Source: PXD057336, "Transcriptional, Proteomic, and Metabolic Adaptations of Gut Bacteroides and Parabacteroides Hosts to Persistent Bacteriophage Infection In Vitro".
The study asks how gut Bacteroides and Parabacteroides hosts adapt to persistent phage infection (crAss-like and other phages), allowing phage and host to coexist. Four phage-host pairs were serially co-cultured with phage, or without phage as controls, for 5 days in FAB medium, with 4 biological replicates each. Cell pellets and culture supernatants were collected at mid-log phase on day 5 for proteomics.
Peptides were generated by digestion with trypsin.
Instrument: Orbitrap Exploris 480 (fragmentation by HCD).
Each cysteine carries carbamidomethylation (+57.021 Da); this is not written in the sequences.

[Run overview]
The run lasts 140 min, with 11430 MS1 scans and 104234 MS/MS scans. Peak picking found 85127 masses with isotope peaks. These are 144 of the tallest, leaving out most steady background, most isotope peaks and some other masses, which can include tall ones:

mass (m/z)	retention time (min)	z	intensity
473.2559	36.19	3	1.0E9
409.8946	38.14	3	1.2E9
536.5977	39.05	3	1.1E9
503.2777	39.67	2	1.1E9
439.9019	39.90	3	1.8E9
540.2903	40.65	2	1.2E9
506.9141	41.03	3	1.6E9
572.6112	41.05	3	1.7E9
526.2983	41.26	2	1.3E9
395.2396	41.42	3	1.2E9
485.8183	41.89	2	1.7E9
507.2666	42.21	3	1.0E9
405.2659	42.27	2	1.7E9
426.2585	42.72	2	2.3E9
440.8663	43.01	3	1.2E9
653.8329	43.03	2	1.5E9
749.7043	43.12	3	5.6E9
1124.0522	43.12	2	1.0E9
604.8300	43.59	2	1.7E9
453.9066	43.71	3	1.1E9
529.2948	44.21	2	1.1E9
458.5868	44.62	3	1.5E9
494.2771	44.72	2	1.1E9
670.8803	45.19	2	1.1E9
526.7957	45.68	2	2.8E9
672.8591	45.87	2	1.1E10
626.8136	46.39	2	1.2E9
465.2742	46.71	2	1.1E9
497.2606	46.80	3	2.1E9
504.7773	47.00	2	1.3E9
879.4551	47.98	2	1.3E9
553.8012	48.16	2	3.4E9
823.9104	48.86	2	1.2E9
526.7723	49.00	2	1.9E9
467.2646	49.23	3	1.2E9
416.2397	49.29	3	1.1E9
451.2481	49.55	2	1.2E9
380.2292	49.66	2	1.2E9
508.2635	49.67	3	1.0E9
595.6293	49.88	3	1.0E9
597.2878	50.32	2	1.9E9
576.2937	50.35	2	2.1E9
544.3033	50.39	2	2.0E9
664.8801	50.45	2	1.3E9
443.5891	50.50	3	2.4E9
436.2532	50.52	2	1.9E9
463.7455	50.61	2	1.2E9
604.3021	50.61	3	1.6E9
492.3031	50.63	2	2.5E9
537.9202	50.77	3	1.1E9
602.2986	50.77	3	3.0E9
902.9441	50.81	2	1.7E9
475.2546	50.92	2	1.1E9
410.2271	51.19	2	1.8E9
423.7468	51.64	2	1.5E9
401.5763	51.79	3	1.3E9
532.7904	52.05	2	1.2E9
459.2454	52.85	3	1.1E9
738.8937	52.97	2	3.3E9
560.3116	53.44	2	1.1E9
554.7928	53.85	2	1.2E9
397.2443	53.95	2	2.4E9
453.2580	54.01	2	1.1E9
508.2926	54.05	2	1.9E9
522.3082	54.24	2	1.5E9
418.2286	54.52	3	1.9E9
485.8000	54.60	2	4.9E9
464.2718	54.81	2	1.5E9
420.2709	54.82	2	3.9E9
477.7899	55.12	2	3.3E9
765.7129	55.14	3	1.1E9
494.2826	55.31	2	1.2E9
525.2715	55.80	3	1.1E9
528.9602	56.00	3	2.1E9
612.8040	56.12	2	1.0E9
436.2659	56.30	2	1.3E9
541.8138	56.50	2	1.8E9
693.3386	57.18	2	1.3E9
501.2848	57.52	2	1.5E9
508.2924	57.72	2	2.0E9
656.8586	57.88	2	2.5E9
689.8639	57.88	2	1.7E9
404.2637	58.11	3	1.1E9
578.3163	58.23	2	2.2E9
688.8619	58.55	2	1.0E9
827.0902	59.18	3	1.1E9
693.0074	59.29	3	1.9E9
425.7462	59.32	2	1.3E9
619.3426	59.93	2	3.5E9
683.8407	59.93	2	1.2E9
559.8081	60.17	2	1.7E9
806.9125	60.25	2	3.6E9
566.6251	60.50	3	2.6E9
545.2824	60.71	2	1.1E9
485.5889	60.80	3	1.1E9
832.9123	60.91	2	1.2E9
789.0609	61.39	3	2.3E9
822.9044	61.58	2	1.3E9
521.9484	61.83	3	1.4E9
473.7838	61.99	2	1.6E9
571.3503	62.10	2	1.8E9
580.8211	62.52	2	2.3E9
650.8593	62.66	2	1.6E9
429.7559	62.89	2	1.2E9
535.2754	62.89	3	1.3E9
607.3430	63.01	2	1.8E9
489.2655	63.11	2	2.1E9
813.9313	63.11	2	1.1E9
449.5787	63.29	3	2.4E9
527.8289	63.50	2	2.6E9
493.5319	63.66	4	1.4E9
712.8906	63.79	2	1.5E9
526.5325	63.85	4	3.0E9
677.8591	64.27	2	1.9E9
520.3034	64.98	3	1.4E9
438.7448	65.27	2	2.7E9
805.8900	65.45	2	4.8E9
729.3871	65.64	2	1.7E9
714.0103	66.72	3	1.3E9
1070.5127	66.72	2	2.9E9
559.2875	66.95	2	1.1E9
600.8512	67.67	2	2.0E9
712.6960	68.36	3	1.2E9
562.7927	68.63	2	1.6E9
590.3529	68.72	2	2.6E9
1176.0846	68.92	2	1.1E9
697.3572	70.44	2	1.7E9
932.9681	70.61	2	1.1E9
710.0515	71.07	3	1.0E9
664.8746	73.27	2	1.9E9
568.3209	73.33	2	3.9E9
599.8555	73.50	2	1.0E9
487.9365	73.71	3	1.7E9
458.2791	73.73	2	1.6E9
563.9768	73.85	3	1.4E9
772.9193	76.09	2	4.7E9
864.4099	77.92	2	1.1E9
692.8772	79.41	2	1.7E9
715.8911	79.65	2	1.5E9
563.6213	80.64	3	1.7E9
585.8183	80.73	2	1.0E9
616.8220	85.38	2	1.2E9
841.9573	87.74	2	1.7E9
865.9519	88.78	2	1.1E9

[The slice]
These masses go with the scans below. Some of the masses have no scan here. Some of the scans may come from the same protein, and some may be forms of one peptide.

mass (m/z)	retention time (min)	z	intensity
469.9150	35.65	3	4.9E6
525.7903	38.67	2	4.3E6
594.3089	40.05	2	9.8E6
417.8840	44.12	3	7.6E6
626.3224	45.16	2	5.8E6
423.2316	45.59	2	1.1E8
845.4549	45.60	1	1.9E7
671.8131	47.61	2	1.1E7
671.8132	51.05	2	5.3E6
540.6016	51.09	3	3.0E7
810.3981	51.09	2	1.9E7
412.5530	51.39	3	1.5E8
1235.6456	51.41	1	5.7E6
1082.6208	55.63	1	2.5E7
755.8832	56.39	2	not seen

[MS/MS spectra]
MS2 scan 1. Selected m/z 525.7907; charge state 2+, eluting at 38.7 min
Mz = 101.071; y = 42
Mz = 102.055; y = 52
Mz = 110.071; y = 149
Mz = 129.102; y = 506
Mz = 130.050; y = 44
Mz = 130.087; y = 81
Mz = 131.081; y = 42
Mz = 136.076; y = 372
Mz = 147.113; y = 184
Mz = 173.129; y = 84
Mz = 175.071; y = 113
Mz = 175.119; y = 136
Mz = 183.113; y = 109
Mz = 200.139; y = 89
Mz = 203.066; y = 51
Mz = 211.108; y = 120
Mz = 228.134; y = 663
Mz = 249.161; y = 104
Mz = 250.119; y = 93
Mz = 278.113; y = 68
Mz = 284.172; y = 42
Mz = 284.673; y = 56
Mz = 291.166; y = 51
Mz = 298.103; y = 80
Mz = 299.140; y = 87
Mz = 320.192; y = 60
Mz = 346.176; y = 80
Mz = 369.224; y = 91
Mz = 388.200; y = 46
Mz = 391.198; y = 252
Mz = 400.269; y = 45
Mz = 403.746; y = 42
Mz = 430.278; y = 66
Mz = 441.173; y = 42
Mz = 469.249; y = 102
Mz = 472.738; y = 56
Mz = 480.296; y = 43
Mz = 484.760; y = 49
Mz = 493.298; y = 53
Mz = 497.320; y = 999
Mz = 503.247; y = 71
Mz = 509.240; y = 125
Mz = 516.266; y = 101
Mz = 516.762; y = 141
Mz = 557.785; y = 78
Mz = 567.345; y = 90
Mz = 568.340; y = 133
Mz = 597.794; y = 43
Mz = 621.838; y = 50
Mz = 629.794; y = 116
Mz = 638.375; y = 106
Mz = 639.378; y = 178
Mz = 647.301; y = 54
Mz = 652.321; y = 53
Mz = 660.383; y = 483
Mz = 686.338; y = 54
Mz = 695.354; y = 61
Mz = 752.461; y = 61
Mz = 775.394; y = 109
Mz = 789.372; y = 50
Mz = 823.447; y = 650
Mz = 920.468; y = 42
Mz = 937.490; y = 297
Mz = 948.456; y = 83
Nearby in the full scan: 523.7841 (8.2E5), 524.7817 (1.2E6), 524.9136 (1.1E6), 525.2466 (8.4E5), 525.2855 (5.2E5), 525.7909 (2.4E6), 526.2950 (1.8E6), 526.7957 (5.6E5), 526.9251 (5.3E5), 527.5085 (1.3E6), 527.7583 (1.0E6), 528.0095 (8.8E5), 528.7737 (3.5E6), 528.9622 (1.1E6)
Shortlist: {"INYYPPRK": 0.99}
From: Inositol-3-phosphate synthase (DWX27_18600, A0AAQ0LKY9, Bacteroides intestinalis)
Assignments: 497.320 -> y4, 228.134 -> b2, 823.447 -> y6, 129.102 -> y1-H2O, 660.383 -> y5, 136.076 -> imm(Y), 937.490 -> y7, 391.198 -> b3, 147.113 -> y1, 211.108 -> b2-NH3, 249.161 -> y4^2, 469.249 -> y7^2, 250.119 -> internal NY-CO, 200.139 -> a2, 130.087 -> y1-NH3, 278.113 -> internal NY, 400.269 -> y3, 480.296 -> y4-NH3, 920.468 -> y7-NH3

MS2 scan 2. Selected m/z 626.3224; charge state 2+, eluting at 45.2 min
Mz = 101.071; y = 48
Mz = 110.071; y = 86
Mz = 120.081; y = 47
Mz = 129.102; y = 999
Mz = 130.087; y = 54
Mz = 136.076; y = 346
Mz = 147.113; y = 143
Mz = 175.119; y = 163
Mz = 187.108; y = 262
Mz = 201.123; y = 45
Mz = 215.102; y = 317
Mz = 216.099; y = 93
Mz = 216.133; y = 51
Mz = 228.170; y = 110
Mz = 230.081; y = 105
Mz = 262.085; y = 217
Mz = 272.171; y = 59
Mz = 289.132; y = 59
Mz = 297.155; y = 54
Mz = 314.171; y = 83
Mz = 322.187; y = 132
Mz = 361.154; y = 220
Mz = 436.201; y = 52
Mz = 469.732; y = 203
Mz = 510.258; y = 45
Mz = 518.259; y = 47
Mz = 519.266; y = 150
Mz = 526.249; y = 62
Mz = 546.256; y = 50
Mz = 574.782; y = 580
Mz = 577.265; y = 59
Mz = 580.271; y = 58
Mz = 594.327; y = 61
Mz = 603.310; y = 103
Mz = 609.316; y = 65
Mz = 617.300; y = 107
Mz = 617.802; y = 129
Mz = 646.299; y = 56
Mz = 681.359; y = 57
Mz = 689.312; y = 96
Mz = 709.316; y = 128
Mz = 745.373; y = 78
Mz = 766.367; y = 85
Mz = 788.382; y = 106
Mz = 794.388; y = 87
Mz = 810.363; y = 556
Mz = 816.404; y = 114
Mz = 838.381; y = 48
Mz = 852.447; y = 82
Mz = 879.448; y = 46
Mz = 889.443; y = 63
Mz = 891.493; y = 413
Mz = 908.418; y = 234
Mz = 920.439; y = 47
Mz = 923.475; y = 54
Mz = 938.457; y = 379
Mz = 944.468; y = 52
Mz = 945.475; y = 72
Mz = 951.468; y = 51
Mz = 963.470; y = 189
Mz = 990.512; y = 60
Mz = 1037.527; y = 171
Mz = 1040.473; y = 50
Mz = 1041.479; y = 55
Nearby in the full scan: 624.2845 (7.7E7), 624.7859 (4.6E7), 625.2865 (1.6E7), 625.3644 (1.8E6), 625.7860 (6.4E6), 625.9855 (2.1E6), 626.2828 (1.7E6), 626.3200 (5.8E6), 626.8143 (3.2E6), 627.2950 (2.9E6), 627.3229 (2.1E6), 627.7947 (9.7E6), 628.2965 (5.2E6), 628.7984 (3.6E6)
Shortlist: {"M[+15.9949]NVPISGKDFK": 0.98}
From: Inositol-3-phosphate synthase (DWX27_18600, A0AAQ0LKY9, Bacteroides intestinalis)
Assignments: 129.102 -> y1-H2O, 891.493 -> y8, 361.154 -> b3, 262.085 -> b2, 147.113 -> y1, 594.327 -> y5, 681.359 -> y6, 297.155 -> b3-CH4SO, 130.087 -> y1-NH3, 120.081 -> imm(F)
Likely interfering peptide: DVVKTEEEFR, charge 2, m/z 626.31; its peaks: 175.119 -> y1, 215.102 -> b2, 314.171 -> b3, 322.187 -> y2, 580.271 -> y4, 709.316 -> y5, 810.363 -> y6, 938.457 -> y7, 1037.527 -> y8

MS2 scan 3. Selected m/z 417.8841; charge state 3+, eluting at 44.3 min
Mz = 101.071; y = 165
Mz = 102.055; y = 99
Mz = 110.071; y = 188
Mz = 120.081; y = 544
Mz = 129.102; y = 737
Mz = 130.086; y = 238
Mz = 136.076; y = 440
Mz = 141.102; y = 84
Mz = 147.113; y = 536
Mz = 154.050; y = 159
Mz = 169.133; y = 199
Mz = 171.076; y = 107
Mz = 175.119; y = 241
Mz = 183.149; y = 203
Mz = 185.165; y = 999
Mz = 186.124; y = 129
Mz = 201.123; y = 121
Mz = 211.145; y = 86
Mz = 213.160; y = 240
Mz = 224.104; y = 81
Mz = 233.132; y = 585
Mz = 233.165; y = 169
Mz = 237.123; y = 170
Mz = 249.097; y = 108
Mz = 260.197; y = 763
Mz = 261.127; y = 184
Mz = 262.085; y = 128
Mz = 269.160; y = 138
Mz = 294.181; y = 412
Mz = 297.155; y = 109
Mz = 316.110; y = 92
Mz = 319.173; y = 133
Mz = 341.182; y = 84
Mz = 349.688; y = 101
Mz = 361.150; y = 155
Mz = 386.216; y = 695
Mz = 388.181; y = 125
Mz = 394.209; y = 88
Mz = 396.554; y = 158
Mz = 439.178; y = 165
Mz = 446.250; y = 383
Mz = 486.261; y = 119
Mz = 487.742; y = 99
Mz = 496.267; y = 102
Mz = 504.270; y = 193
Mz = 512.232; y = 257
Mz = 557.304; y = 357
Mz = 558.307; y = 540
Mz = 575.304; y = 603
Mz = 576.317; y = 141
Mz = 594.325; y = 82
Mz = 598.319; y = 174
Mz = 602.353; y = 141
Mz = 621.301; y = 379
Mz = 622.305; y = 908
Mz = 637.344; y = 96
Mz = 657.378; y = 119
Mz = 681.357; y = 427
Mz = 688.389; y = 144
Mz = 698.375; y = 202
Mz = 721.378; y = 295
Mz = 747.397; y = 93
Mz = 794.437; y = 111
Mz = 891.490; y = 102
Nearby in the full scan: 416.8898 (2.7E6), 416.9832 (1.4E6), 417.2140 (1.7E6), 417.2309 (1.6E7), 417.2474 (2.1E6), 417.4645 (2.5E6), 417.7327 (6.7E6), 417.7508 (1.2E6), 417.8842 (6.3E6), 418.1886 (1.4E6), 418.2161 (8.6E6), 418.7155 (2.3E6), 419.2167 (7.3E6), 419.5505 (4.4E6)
The same neutral mass as scan 2, in a different charge state. The peaks in common include scan 2's b2, b3, y1, y5, y6 and y8.
Shortlist: {"M[+15.9949]NVPISGKDFK": 0.99}
From: Inositol-3-phosphate synthase (DWX27_18600, A0AAQ0LKY9, Bacteroides intestinalis)
Assignments: 129.102 -> y1-H2O, 120.081 -> imm(F), 147.113 -> y1, 681.357 -> y6, 294.181 -> y2, 446.250 -> y8^2, 130.086 -> y1-NH3, 598.319 -> internal PISGKD, 396.554 -> precursor-CH4SO^3, 361.150 -> b3, 576.317 -> y5-H2O, 262.085 -> b2, 388.181 -> internal SGKD, 794.437 -> y7, 297.155 -> b3-CH4SO, 891.490 -> y8, 394.209 -> b4-CH4SO, 341.182 -> y6^2, 594.325 -> y5

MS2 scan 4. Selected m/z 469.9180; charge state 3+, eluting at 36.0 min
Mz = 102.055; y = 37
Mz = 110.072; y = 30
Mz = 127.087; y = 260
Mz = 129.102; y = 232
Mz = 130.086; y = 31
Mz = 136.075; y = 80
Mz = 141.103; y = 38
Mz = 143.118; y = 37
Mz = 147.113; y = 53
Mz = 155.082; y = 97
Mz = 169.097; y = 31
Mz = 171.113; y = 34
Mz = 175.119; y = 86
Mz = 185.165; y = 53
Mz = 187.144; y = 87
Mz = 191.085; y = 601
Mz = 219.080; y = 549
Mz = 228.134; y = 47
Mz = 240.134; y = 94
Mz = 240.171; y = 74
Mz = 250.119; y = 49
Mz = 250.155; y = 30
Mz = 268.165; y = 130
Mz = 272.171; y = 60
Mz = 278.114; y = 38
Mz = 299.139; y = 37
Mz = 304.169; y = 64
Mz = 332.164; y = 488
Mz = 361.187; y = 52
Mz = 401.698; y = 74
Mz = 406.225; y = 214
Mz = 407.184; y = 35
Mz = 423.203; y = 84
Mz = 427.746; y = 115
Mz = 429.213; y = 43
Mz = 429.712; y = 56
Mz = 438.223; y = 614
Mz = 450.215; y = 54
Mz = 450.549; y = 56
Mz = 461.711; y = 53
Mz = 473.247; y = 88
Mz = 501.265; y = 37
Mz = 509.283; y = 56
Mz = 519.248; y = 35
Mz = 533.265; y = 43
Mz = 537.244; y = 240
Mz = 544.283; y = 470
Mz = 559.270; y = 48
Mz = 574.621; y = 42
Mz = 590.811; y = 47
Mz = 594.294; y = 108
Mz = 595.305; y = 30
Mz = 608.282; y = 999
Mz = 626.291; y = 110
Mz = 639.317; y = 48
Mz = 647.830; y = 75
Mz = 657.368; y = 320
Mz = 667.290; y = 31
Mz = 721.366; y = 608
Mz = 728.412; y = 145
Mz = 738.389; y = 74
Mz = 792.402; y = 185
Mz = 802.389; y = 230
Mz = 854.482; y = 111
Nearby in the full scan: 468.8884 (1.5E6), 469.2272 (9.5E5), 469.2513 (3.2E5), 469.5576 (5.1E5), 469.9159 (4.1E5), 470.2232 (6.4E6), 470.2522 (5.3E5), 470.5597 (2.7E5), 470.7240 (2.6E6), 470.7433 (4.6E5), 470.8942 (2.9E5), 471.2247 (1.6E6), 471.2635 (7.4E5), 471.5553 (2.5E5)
Relative to scan 1, the neutral mass is about 357.17 Da heavier. Shared peaks include that scan's b2 and y1. Moved by the same mass, divided by the ion's charge: scan 1's y4 to 854.482 (y7 here), y4^2 to 427.746 (y7^2 here), y7^2 to 647.830 (y10^2 here).
Shortlist: {"INYYPPRKDNK": 0.90}
From: Inositol-3-phosphate synthase (DWX27_18600, A0AAQ0LKY9, Bacteroides intestinalis)
Assignments: 129.102 -> y1-H2O, 427.746 -> y7^2, 854.482 -> y7, 136.075 -> imm(Y), 647.830 -> y10^2, 509.283 -> y8^2, 147.113 -> y1, 639.317 -> y10-NH3^2, 590.811 -> y9^2, 228.134 -> b2, 130.086 -> y1-NH3
Likely interfering peptide: M[+15.9949]AIANTM[+15.9949]R, charge 2, m/z 470.22; its peaks: 175.119 -> y1, 219.080 -> b2, 332.164 -> b3, 423.203 -> y3, 537.244 -> y4, 608.282 -> y5, 721.366 -> y6, 792.402 -> y7

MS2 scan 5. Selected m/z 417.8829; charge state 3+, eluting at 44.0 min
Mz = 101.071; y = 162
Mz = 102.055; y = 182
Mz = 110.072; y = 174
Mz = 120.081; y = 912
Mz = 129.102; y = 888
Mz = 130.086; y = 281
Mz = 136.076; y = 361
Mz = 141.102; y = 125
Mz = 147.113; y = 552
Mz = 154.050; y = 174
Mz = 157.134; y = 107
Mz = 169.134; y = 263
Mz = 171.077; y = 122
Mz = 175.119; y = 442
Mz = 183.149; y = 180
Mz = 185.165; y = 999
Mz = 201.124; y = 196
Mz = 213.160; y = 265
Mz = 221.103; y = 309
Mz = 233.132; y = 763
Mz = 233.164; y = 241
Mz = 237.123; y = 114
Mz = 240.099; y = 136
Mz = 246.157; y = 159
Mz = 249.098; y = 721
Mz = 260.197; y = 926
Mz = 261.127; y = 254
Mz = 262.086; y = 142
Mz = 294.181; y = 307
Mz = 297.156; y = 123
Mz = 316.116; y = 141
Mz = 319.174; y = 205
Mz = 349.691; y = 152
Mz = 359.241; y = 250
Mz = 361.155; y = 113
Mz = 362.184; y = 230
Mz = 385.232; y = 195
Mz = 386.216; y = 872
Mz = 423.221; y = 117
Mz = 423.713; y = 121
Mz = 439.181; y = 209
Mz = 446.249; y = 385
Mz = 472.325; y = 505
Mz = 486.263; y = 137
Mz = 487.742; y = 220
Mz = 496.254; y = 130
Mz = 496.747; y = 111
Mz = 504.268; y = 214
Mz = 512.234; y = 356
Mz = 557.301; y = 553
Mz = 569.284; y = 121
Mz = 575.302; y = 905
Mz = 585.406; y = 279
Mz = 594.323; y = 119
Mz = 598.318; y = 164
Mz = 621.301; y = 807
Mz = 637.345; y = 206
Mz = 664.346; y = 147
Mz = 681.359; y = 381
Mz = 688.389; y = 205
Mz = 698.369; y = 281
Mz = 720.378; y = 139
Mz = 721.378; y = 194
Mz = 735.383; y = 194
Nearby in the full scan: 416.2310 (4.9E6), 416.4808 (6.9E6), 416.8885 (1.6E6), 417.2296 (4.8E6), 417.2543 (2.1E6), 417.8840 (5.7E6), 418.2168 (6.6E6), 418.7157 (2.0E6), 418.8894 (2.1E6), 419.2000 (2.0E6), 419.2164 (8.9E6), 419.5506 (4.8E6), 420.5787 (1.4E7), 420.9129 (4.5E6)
Same neutral mass as scan 2, at another charge. Recurring here: scan 2's b2, b3, y1, y5 and y6.
Shortlist: {"M[+15.9949]NVPISGKDFK": 0.90}
From: Inositol-3-phosphate synthase (DWX27_18600, A0AAQ0LKY9, Bacteroides intestinalis)
Assignments: 120.081 -> imm(F), 129.102 -> y1-H2O, 147.113 -> y1, 446.249 -> y8^2, 681.359 -> y6, 294.181 -> y2, 130.086 -> y1-NH3, 262.086 -> b2, 297.156 -> b3-CH4SO, 594.323 -> y5, 361.155 -> b3

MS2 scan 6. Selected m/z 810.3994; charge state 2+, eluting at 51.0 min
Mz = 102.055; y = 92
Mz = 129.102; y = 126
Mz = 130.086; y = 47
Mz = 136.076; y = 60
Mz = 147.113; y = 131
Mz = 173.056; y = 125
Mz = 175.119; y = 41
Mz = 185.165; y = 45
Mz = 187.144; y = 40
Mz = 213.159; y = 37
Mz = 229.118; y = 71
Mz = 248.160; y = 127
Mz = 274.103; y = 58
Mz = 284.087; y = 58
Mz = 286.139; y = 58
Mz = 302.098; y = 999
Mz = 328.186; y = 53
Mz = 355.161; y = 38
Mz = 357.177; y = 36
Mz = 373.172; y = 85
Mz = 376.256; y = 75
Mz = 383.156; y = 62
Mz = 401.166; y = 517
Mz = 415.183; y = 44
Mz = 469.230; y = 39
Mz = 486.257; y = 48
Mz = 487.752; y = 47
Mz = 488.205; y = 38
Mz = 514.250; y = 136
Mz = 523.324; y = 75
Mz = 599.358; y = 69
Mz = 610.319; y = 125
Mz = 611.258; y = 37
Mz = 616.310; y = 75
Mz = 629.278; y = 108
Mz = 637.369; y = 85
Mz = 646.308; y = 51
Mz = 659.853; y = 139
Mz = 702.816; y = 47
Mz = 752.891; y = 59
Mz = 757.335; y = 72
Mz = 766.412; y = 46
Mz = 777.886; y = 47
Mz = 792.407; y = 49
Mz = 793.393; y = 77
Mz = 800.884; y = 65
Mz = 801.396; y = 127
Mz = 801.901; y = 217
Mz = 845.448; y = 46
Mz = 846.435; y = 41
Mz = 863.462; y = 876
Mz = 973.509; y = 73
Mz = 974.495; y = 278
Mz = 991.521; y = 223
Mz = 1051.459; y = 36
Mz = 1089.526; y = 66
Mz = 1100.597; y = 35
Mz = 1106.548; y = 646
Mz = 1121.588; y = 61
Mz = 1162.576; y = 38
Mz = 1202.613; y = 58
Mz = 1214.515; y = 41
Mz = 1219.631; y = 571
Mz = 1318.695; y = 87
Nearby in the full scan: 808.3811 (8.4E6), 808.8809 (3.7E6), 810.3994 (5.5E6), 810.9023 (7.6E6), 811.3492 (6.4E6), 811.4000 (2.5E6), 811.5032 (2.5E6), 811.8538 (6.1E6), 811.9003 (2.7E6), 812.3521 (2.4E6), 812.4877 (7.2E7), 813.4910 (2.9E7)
Shortlist: {"DGEVLDQPENFKTK": 0.99}
From: Inositol-3-phosphate synthase (DWX27_18600, A0AAQ0LKY9, Bacteroides intestinalis)
Assignments: 302.098 -> b3, 863.462 -> y7, 1106.548 -> y9, 1219.631 -> y10, 401.166 -> b4, 974.495 -> y8-NH3, 991.521 -> y8, 801.901 -> precursor-H2O^2 13C, 659.853 -> y11^2, 514.250 -> b5, 147.113 -> y1, 248.160 -> y2, 801.396 -> precursor-H2O^2, 129.102 -> y1-H2O, 173.056 -> b2, 610.319 -> y10^2, 629.278 -> b6, 102.055 -> imm(E), 1318.695 -> y11, 637.369 -> y5, 373.172 -> a4, 376.256 -> y3, 523.324 -> y4, 616.310 -> internal PENFK, 973.509 -> y8-H2O, 757.335 -> b7, 229.118 -> internal EV, 1089.526 -> y9-NH3, 383.156 -> b4-H2O, 752.891 -> y13^2, 286.139 -> internal GEV, 284.087 -> b3-H2O, 1202.613 -> y10-NH3, 274.103 -> a3, 328.186 -> internal VLD, 486.257 -> a5, 130.086 -> y1-NH3, 487.752 -> y8-NH3^2, 766.412 -> y6, 845.448 -> y7-H2O, 185.165 -> internal VL-CO, 846.435 -> y7-NH3, 355.161 -> internal QPE, 213.159 -> internal VL, 357.177 -> internal LDQ

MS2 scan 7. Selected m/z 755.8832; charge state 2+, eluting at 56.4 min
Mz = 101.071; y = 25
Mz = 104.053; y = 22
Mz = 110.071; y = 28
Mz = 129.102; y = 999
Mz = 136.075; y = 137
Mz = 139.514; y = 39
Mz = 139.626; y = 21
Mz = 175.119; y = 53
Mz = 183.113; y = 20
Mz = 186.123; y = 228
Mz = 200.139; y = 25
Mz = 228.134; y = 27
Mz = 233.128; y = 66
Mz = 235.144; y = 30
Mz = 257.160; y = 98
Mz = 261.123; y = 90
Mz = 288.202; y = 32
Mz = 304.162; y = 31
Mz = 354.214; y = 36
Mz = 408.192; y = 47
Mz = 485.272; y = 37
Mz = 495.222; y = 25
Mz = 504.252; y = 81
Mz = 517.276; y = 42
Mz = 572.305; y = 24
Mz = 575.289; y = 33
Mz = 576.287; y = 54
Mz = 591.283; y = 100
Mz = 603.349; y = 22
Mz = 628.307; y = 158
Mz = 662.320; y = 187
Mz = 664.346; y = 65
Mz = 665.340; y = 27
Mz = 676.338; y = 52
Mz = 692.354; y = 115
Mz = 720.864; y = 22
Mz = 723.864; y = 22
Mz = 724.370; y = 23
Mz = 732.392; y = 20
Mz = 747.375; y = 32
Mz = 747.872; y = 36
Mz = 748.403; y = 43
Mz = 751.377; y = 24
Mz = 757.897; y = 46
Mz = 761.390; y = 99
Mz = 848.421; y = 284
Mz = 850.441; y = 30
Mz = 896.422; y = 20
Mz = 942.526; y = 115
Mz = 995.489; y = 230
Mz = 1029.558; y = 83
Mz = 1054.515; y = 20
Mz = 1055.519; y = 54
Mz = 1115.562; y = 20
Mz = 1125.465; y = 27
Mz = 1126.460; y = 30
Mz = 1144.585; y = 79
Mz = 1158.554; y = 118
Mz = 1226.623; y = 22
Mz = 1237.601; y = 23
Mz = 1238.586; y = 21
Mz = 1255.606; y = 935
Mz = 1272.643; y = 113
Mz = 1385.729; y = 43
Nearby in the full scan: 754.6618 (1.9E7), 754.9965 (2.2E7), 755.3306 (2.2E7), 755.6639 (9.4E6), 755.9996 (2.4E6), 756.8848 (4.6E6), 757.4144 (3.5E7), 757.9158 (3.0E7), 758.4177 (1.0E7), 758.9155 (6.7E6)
Shortlist: unknown

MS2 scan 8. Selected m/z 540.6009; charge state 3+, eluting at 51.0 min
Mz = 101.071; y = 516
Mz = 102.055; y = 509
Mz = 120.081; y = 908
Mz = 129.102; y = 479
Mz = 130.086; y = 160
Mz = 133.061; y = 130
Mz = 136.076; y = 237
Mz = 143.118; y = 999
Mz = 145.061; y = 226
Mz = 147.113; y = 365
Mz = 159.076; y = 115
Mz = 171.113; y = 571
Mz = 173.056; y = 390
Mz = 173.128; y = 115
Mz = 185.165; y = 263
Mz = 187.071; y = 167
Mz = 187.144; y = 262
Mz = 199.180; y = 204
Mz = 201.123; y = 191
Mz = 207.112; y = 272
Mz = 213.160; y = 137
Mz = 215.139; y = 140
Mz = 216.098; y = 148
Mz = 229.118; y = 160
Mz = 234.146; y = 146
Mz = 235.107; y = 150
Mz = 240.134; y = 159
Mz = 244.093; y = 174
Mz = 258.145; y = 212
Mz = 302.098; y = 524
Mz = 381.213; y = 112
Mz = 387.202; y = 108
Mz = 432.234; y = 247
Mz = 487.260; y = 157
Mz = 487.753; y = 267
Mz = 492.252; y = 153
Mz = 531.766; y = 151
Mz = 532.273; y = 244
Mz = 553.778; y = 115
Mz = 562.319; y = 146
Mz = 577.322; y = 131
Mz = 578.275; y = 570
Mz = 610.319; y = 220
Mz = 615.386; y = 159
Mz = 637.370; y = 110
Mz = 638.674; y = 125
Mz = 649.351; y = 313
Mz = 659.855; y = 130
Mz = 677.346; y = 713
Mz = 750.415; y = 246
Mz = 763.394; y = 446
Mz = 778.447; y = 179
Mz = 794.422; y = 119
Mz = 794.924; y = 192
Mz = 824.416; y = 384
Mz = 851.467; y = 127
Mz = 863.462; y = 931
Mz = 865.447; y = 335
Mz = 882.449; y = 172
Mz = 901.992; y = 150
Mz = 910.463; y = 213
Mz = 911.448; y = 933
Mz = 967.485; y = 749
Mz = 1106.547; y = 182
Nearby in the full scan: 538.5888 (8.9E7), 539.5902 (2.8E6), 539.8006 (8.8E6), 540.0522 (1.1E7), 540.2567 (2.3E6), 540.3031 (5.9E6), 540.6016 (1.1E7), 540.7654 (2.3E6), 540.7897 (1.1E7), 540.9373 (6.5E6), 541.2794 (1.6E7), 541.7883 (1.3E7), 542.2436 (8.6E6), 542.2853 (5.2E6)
The same neutral mass as scan 6, in a different charge state and at about the same time. The peaks in common include scan 6's b2, b3, y1, y5, y7, y9, y10^2 and y11^2.
Shortlist: {"DGEVLDQPENFKTK": 0.99}
From: Inositol-3-phosphate synthase (DWX27_18600, A0AAQ0LKY9, Bacteroides intestinalis)
Assignments: 863.462 -> y7, 120.081 -> imm(F), 302.098 -> b3, 101.071 -> imm(Q), 102.055 -> imm(E), 129.102 -> y1-H2O, 173.056 -> b2, 147.113 -> y1, 487.753 -> y8-NH3^2, 432.234 -> y7^2, 145.061 -> a2, 610.319 -> y10^2, 1106.547 -> y9, 130.086 -> y1-NH3, 487.260 -> y8-H2O^2, 659.855 -> y11^2, 553.778 -> y9^2, 637.370 -> y5
Likely interfering peptide: IGFNSSAGISK, charge 2, m/z 540.79; its peaks: 171.113 -> b2, 234.146 -> y2, 562.319 -> y6, 649.351 -> y7, 763.394 -> y8, 910.463 -> y9, 967.485 -> y10

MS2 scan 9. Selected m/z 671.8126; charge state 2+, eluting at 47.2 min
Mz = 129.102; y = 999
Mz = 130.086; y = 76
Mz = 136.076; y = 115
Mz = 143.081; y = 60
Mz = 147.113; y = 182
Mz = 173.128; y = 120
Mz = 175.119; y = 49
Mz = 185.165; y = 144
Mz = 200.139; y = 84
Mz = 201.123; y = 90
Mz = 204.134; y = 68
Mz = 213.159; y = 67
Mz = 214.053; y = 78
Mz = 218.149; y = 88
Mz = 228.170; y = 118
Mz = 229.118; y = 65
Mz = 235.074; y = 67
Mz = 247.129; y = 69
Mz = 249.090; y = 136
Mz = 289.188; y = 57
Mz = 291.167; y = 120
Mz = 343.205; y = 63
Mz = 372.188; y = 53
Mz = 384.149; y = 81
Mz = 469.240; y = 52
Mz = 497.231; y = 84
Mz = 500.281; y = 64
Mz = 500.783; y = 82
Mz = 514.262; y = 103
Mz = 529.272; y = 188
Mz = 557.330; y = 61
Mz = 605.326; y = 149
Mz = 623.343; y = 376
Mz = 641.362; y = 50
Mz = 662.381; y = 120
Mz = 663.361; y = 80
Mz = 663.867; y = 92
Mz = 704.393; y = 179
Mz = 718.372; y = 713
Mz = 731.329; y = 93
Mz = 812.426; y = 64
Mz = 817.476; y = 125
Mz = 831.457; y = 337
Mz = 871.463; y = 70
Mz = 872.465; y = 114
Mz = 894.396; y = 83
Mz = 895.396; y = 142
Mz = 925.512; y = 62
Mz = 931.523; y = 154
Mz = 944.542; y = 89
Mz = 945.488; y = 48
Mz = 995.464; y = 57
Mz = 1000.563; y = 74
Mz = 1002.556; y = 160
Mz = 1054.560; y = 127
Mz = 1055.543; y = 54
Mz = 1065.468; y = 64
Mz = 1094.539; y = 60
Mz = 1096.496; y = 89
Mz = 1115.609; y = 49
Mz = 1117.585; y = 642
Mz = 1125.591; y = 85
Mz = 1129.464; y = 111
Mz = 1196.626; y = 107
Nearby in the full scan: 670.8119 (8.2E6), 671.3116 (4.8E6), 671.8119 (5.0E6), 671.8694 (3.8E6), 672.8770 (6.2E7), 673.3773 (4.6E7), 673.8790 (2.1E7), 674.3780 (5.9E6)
Shortlist: {"TM[+15.9949]VGEKSPSYLD": 0.90}
From: Inositol-3-phosphate synthase (DWX27_18600, A0AAQ0LKY9, Bacteroides intestinalis)
Assignments: 249.090 -> b2, 136.076 -> imm(Y), 731.329 -> b7-H2O, 1096.496 -> b10, 497.231 -> y4, 247.129 -> y2, 229.118 -> y2-H2O, 1094.539 -> y10, 995.464 -> y9

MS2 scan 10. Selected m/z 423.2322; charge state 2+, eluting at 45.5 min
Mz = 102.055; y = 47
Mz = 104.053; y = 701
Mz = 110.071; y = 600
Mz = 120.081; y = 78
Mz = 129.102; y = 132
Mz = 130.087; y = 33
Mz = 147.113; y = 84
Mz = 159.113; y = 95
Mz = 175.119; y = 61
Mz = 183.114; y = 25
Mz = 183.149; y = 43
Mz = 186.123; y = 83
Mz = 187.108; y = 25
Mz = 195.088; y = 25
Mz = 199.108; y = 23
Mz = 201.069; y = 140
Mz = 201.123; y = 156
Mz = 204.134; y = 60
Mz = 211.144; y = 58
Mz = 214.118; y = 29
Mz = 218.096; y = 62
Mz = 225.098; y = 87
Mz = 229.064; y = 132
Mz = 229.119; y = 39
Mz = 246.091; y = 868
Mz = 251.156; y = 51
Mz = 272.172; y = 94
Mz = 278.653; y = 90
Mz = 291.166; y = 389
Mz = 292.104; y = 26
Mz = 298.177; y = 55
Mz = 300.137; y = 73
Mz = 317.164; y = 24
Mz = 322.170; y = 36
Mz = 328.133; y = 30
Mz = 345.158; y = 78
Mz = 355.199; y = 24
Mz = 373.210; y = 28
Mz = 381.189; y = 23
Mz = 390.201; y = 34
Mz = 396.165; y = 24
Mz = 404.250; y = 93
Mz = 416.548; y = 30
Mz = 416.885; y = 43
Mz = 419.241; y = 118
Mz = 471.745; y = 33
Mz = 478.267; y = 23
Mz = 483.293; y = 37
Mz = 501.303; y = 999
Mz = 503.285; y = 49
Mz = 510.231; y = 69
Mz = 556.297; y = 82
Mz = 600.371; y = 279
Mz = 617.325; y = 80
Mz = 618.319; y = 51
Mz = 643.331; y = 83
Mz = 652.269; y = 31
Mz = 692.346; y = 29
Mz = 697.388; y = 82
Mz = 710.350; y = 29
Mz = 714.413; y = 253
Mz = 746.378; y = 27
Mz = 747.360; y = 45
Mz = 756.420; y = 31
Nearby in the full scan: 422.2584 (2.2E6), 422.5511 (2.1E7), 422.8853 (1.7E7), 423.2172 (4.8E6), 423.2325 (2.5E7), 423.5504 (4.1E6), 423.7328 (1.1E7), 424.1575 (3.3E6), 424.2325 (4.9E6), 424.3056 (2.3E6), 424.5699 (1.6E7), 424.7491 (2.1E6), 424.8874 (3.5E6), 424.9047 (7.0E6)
Shortlist: {"MNVPISGK": 0.99}
From: Inositol-3-phosphate synthase (DWX27_18600, A0AAQ0LKY9, Bacteroides intestinalis)
Assignments: 501.303 -> y5, 246.091 -> b2, 104.053 -> imm(M), 291.166 -> y3, 600.371 -> y6, 714.413 -> y7, 201.123 -> internal IS, 229.064 -> b2-NH3, 129.102 -> y1-H2O, 404.250 -> y4, 147.113 -> y1, 186.123 -> y2-H2O, 697.388 -> y7-NH3, 345.158 -> b3, 218.096 -> a2, 204.134 -> y2, 211.144 -> internal PI, 298.177 -> internal PIS, 251.156 -> y5^2, 183.149 -> internal PI-CO, 483.293 -> y5-H2O, 130.087 -> y1-NH3, 328.133 -> b3-NH3, 214.118 -> internal NV, 187.108 -> y2-NH3, 183.114 -> internal IS-H2O, 317.164 -> a3, 355.199 -> internal PISG
Likely interfering peptide: HSVGELSHFPR, charge 3, m/z 422.55; its peaks: 175.119 -> y1, 225.098 -> b2, 272.172 -> y2, 381.189 -> b4, 419.241 -> y3, 510.231 -> b5, 556.297 -> y4, 643.331 -> y5, 710.350 -> b7

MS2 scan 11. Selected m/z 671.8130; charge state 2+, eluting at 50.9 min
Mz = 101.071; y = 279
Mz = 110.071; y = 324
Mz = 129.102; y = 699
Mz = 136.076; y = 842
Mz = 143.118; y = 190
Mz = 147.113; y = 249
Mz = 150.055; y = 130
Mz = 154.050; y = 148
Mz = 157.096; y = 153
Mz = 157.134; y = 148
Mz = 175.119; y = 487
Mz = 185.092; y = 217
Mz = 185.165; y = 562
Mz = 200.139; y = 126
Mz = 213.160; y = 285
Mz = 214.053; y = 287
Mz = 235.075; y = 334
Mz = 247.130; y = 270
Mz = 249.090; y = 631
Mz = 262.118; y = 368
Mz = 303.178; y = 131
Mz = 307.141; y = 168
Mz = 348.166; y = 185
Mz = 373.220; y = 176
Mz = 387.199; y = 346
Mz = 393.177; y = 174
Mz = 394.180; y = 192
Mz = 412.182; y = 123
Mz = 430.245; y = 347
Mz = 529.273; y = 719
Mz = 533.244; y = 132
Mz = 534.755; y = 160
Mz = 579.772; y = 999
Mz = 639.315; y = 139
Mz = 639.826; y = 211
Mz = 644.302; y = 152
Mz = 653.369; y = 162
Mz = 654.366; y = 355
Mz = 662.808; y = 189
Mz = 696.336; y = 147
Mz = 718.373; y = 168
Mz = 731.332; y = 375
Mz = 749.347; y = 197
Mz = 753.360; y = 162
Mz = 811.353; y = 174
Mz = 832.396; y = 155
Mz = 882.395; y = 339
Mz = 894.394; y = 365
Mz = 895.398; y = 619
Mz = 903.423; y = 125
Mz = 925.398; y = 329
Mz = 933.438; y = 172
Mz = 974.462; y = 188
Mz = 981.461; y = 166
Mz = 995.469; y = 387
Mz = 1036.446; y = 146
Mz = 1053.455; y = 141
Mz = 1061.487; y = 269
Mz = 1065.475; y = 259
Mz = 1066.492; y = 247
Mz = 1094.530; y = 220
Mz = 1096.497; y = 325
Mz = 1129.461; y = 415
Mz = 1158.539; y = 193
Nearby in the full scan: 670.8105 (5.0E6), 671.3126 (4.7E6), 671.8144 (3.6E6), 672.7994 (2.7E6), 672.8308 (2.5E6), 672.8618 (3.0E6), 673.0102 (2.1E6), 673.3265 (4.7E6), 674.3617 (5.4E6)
The same precursor as scan 9, but 4 min later. The peaks in common include that scan's b2, b10, y2, y9 and y10.
Shortlist: {"TM[+15.9949]VGEKSPSYLD": 0.90}
From: Inositol-3-phosphate synthase (DWX27_18600, A0AAQ0LKY9, Bacteroides intestinalis)
Assignments: 136.076 -> imm(Y), 249.090 -> b2, 995.469 -> y9, 731.332 -> b7-H2O, 1096.497 -> b10, 247.130 -> y2, 1094.530 -> y10, 185.092 -> b2-CH4SO, 749.347 -> b7, 662.808 -> precursor-H2O^2, 348.166 -> b3, 933.438 -> b9, 644.302 -> b6-H2O

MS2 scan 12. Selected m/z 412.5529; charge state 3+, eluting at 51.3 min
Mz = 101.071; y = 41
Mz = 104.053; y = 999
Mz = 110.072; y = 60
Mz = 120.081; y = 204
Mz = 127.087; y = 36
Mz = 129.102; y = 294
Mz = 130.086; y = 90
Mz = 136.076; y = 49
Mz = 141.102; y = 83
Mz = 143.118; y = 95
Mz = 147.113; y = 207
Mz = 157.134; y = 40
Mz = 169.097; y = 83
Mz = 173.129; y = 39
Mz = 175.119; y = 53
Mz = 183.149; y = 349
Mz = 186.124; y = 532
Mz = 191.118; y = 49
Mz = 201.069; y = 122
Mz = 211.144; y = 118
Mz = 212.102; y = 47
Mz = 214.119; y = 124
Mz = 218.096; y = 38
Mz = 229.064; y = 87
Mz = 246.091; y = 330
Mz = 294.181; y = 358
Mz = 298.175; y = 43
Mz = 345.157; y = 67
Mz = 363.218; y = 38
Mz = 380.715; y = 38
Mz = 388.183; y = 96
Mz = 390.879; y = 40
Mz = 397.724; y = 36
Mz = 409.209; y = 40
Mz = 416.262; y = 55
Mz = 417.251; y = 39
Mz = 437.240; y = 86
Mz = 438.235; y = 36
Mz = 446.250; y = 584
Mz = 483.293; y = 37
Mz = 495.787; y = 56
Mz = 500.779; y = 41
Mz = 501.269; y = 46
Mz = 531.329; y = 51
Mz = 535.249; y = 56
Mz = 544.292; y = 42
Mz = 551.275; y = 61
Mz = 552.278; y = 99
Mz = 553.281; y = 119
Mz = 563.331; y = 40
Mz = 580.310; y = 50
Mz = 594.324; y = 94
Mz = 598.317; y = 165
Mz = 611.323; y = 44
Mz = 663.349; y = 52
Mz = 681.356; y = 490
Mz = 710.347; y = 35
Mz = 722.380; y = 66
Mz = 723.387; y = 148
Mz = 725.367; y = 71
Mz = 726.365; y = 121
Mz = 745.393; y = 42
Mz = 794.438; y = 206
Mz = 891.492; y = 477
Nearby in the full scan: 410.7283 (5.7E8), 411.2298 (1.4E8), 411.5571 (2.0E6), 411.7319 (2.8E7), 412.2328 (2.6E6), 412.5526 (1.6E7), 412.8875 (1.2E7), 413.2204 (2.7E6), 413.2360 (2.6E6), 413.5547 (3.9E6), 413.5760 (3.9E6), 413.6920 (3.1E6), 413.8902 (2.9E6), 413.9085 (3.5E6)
Against scan 5, the neutral mass is about 15.99 Da lighter. Shared peaks include that scan's y1, y2, y5, y6 and y8^2. Shifted by that mass: scan 5's b2 to 246.091, b3 to 345.157.
Shortlist: {"MNVPISGKDFK": 0.99}
From: Inositol-3-phosphate synthase (DWX27_18600, A0AAQ0LKY9, Bacteroides intestinalis)
Assignments: 104.053 -> imm(M), 446.250 -> y8^2, 186.124 -> internal GK, 681.356 -> y6, 891.492 -> y8, 294.181 -> y2, 183.149 -> internal PI-CO, 246.091 -> b2, 129.102 -> y1-H2O, 147.113 -> y1, 794.438 -> y7, 120.081 -> imm(F), 598.317 -> internal PISGKD, 214.119 -> internal NV, 211.144 -> internal PI, 388.183 -> internal SGKD, 594.324 -> y5, 130.086 -> y1-NH3, 229.064 -> b2-NH3, 345.157 -> b3, 495.787 -> y9^2, 663.349 -> y6-H2O, 298.175 -> internal PIS, 544.292 -> y10-NH3^2, 409.209 -> y3, 218.096 -> a2, 483.293 -> internal PISGK, 397.724 -> y7^2

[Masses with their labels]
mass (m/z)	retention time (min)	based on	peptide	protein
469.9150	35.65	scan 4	INYYPPRKDNK	Inositol-3-phosphate synthase (A0AAQ0LKY9)
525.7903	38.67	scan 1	INYYPPRK	Inositol-3-phosphate synthase (A0AAQ0LKY9)
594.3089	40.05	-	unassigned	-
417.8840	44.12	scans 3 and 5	M[+15.9949]NVPISGKDFK	Inositol-3-phosphate synthase (A0AAQ0LKY9)
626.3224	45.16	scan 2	M[+15.9949]NVPISGKDFK	Inositol-3-phosphate synthase (A0AAQ0LKY9)
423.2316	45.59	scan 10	MNVPISGK	Inositol-3-phosphate synthase (A0AAQ0LKY9)
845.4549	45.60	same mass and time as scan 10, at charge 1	MNVPISGK	Inositol-3-phosphate synthase (A0AAQ0LKY9)
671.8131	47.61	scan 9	TM[+15.9949]VGEKSPSYLD	Inositol-3-phosphate synthase (A0AAQ0LKY9)
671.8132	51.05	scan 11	TM[+15.9949]VGEKSPSYLD	Inositol-3-phosphate synthase (A0AAQ0LKY9)
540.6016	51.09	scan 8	DGEVLDQPENFKTK	Inositol-3-phosphate synthase (A0AAQ0LKY9)
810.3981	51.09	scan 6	DGEVLDQPENFKTK	Inositol-3-phosphate synthase (A0AAQ0LKY9)
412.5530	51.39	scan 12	MNVPISGKDFK	Inositol-3-phosphate synthase (A0AAQ0LKY9)
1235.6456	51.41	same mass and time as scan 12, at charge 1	MNVPISGKDFK	Inositol-3-phosphate synthase (A0AAQ0LKY9)
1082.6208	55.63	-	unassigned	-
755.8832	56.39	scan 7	unassigned	-

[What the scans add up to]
- Scans 1, 2, 3, 4, 5, 6, 8, 9, 10, 11 and 12: 6 peptides of Inositol-3-phosphate synthase (DWX27_18600, A0AAQ0LKY9, Bacteroides intestinalis). These scans cover residues 233-243, 277-290, 320-330 and 418-429 of its 429 residues.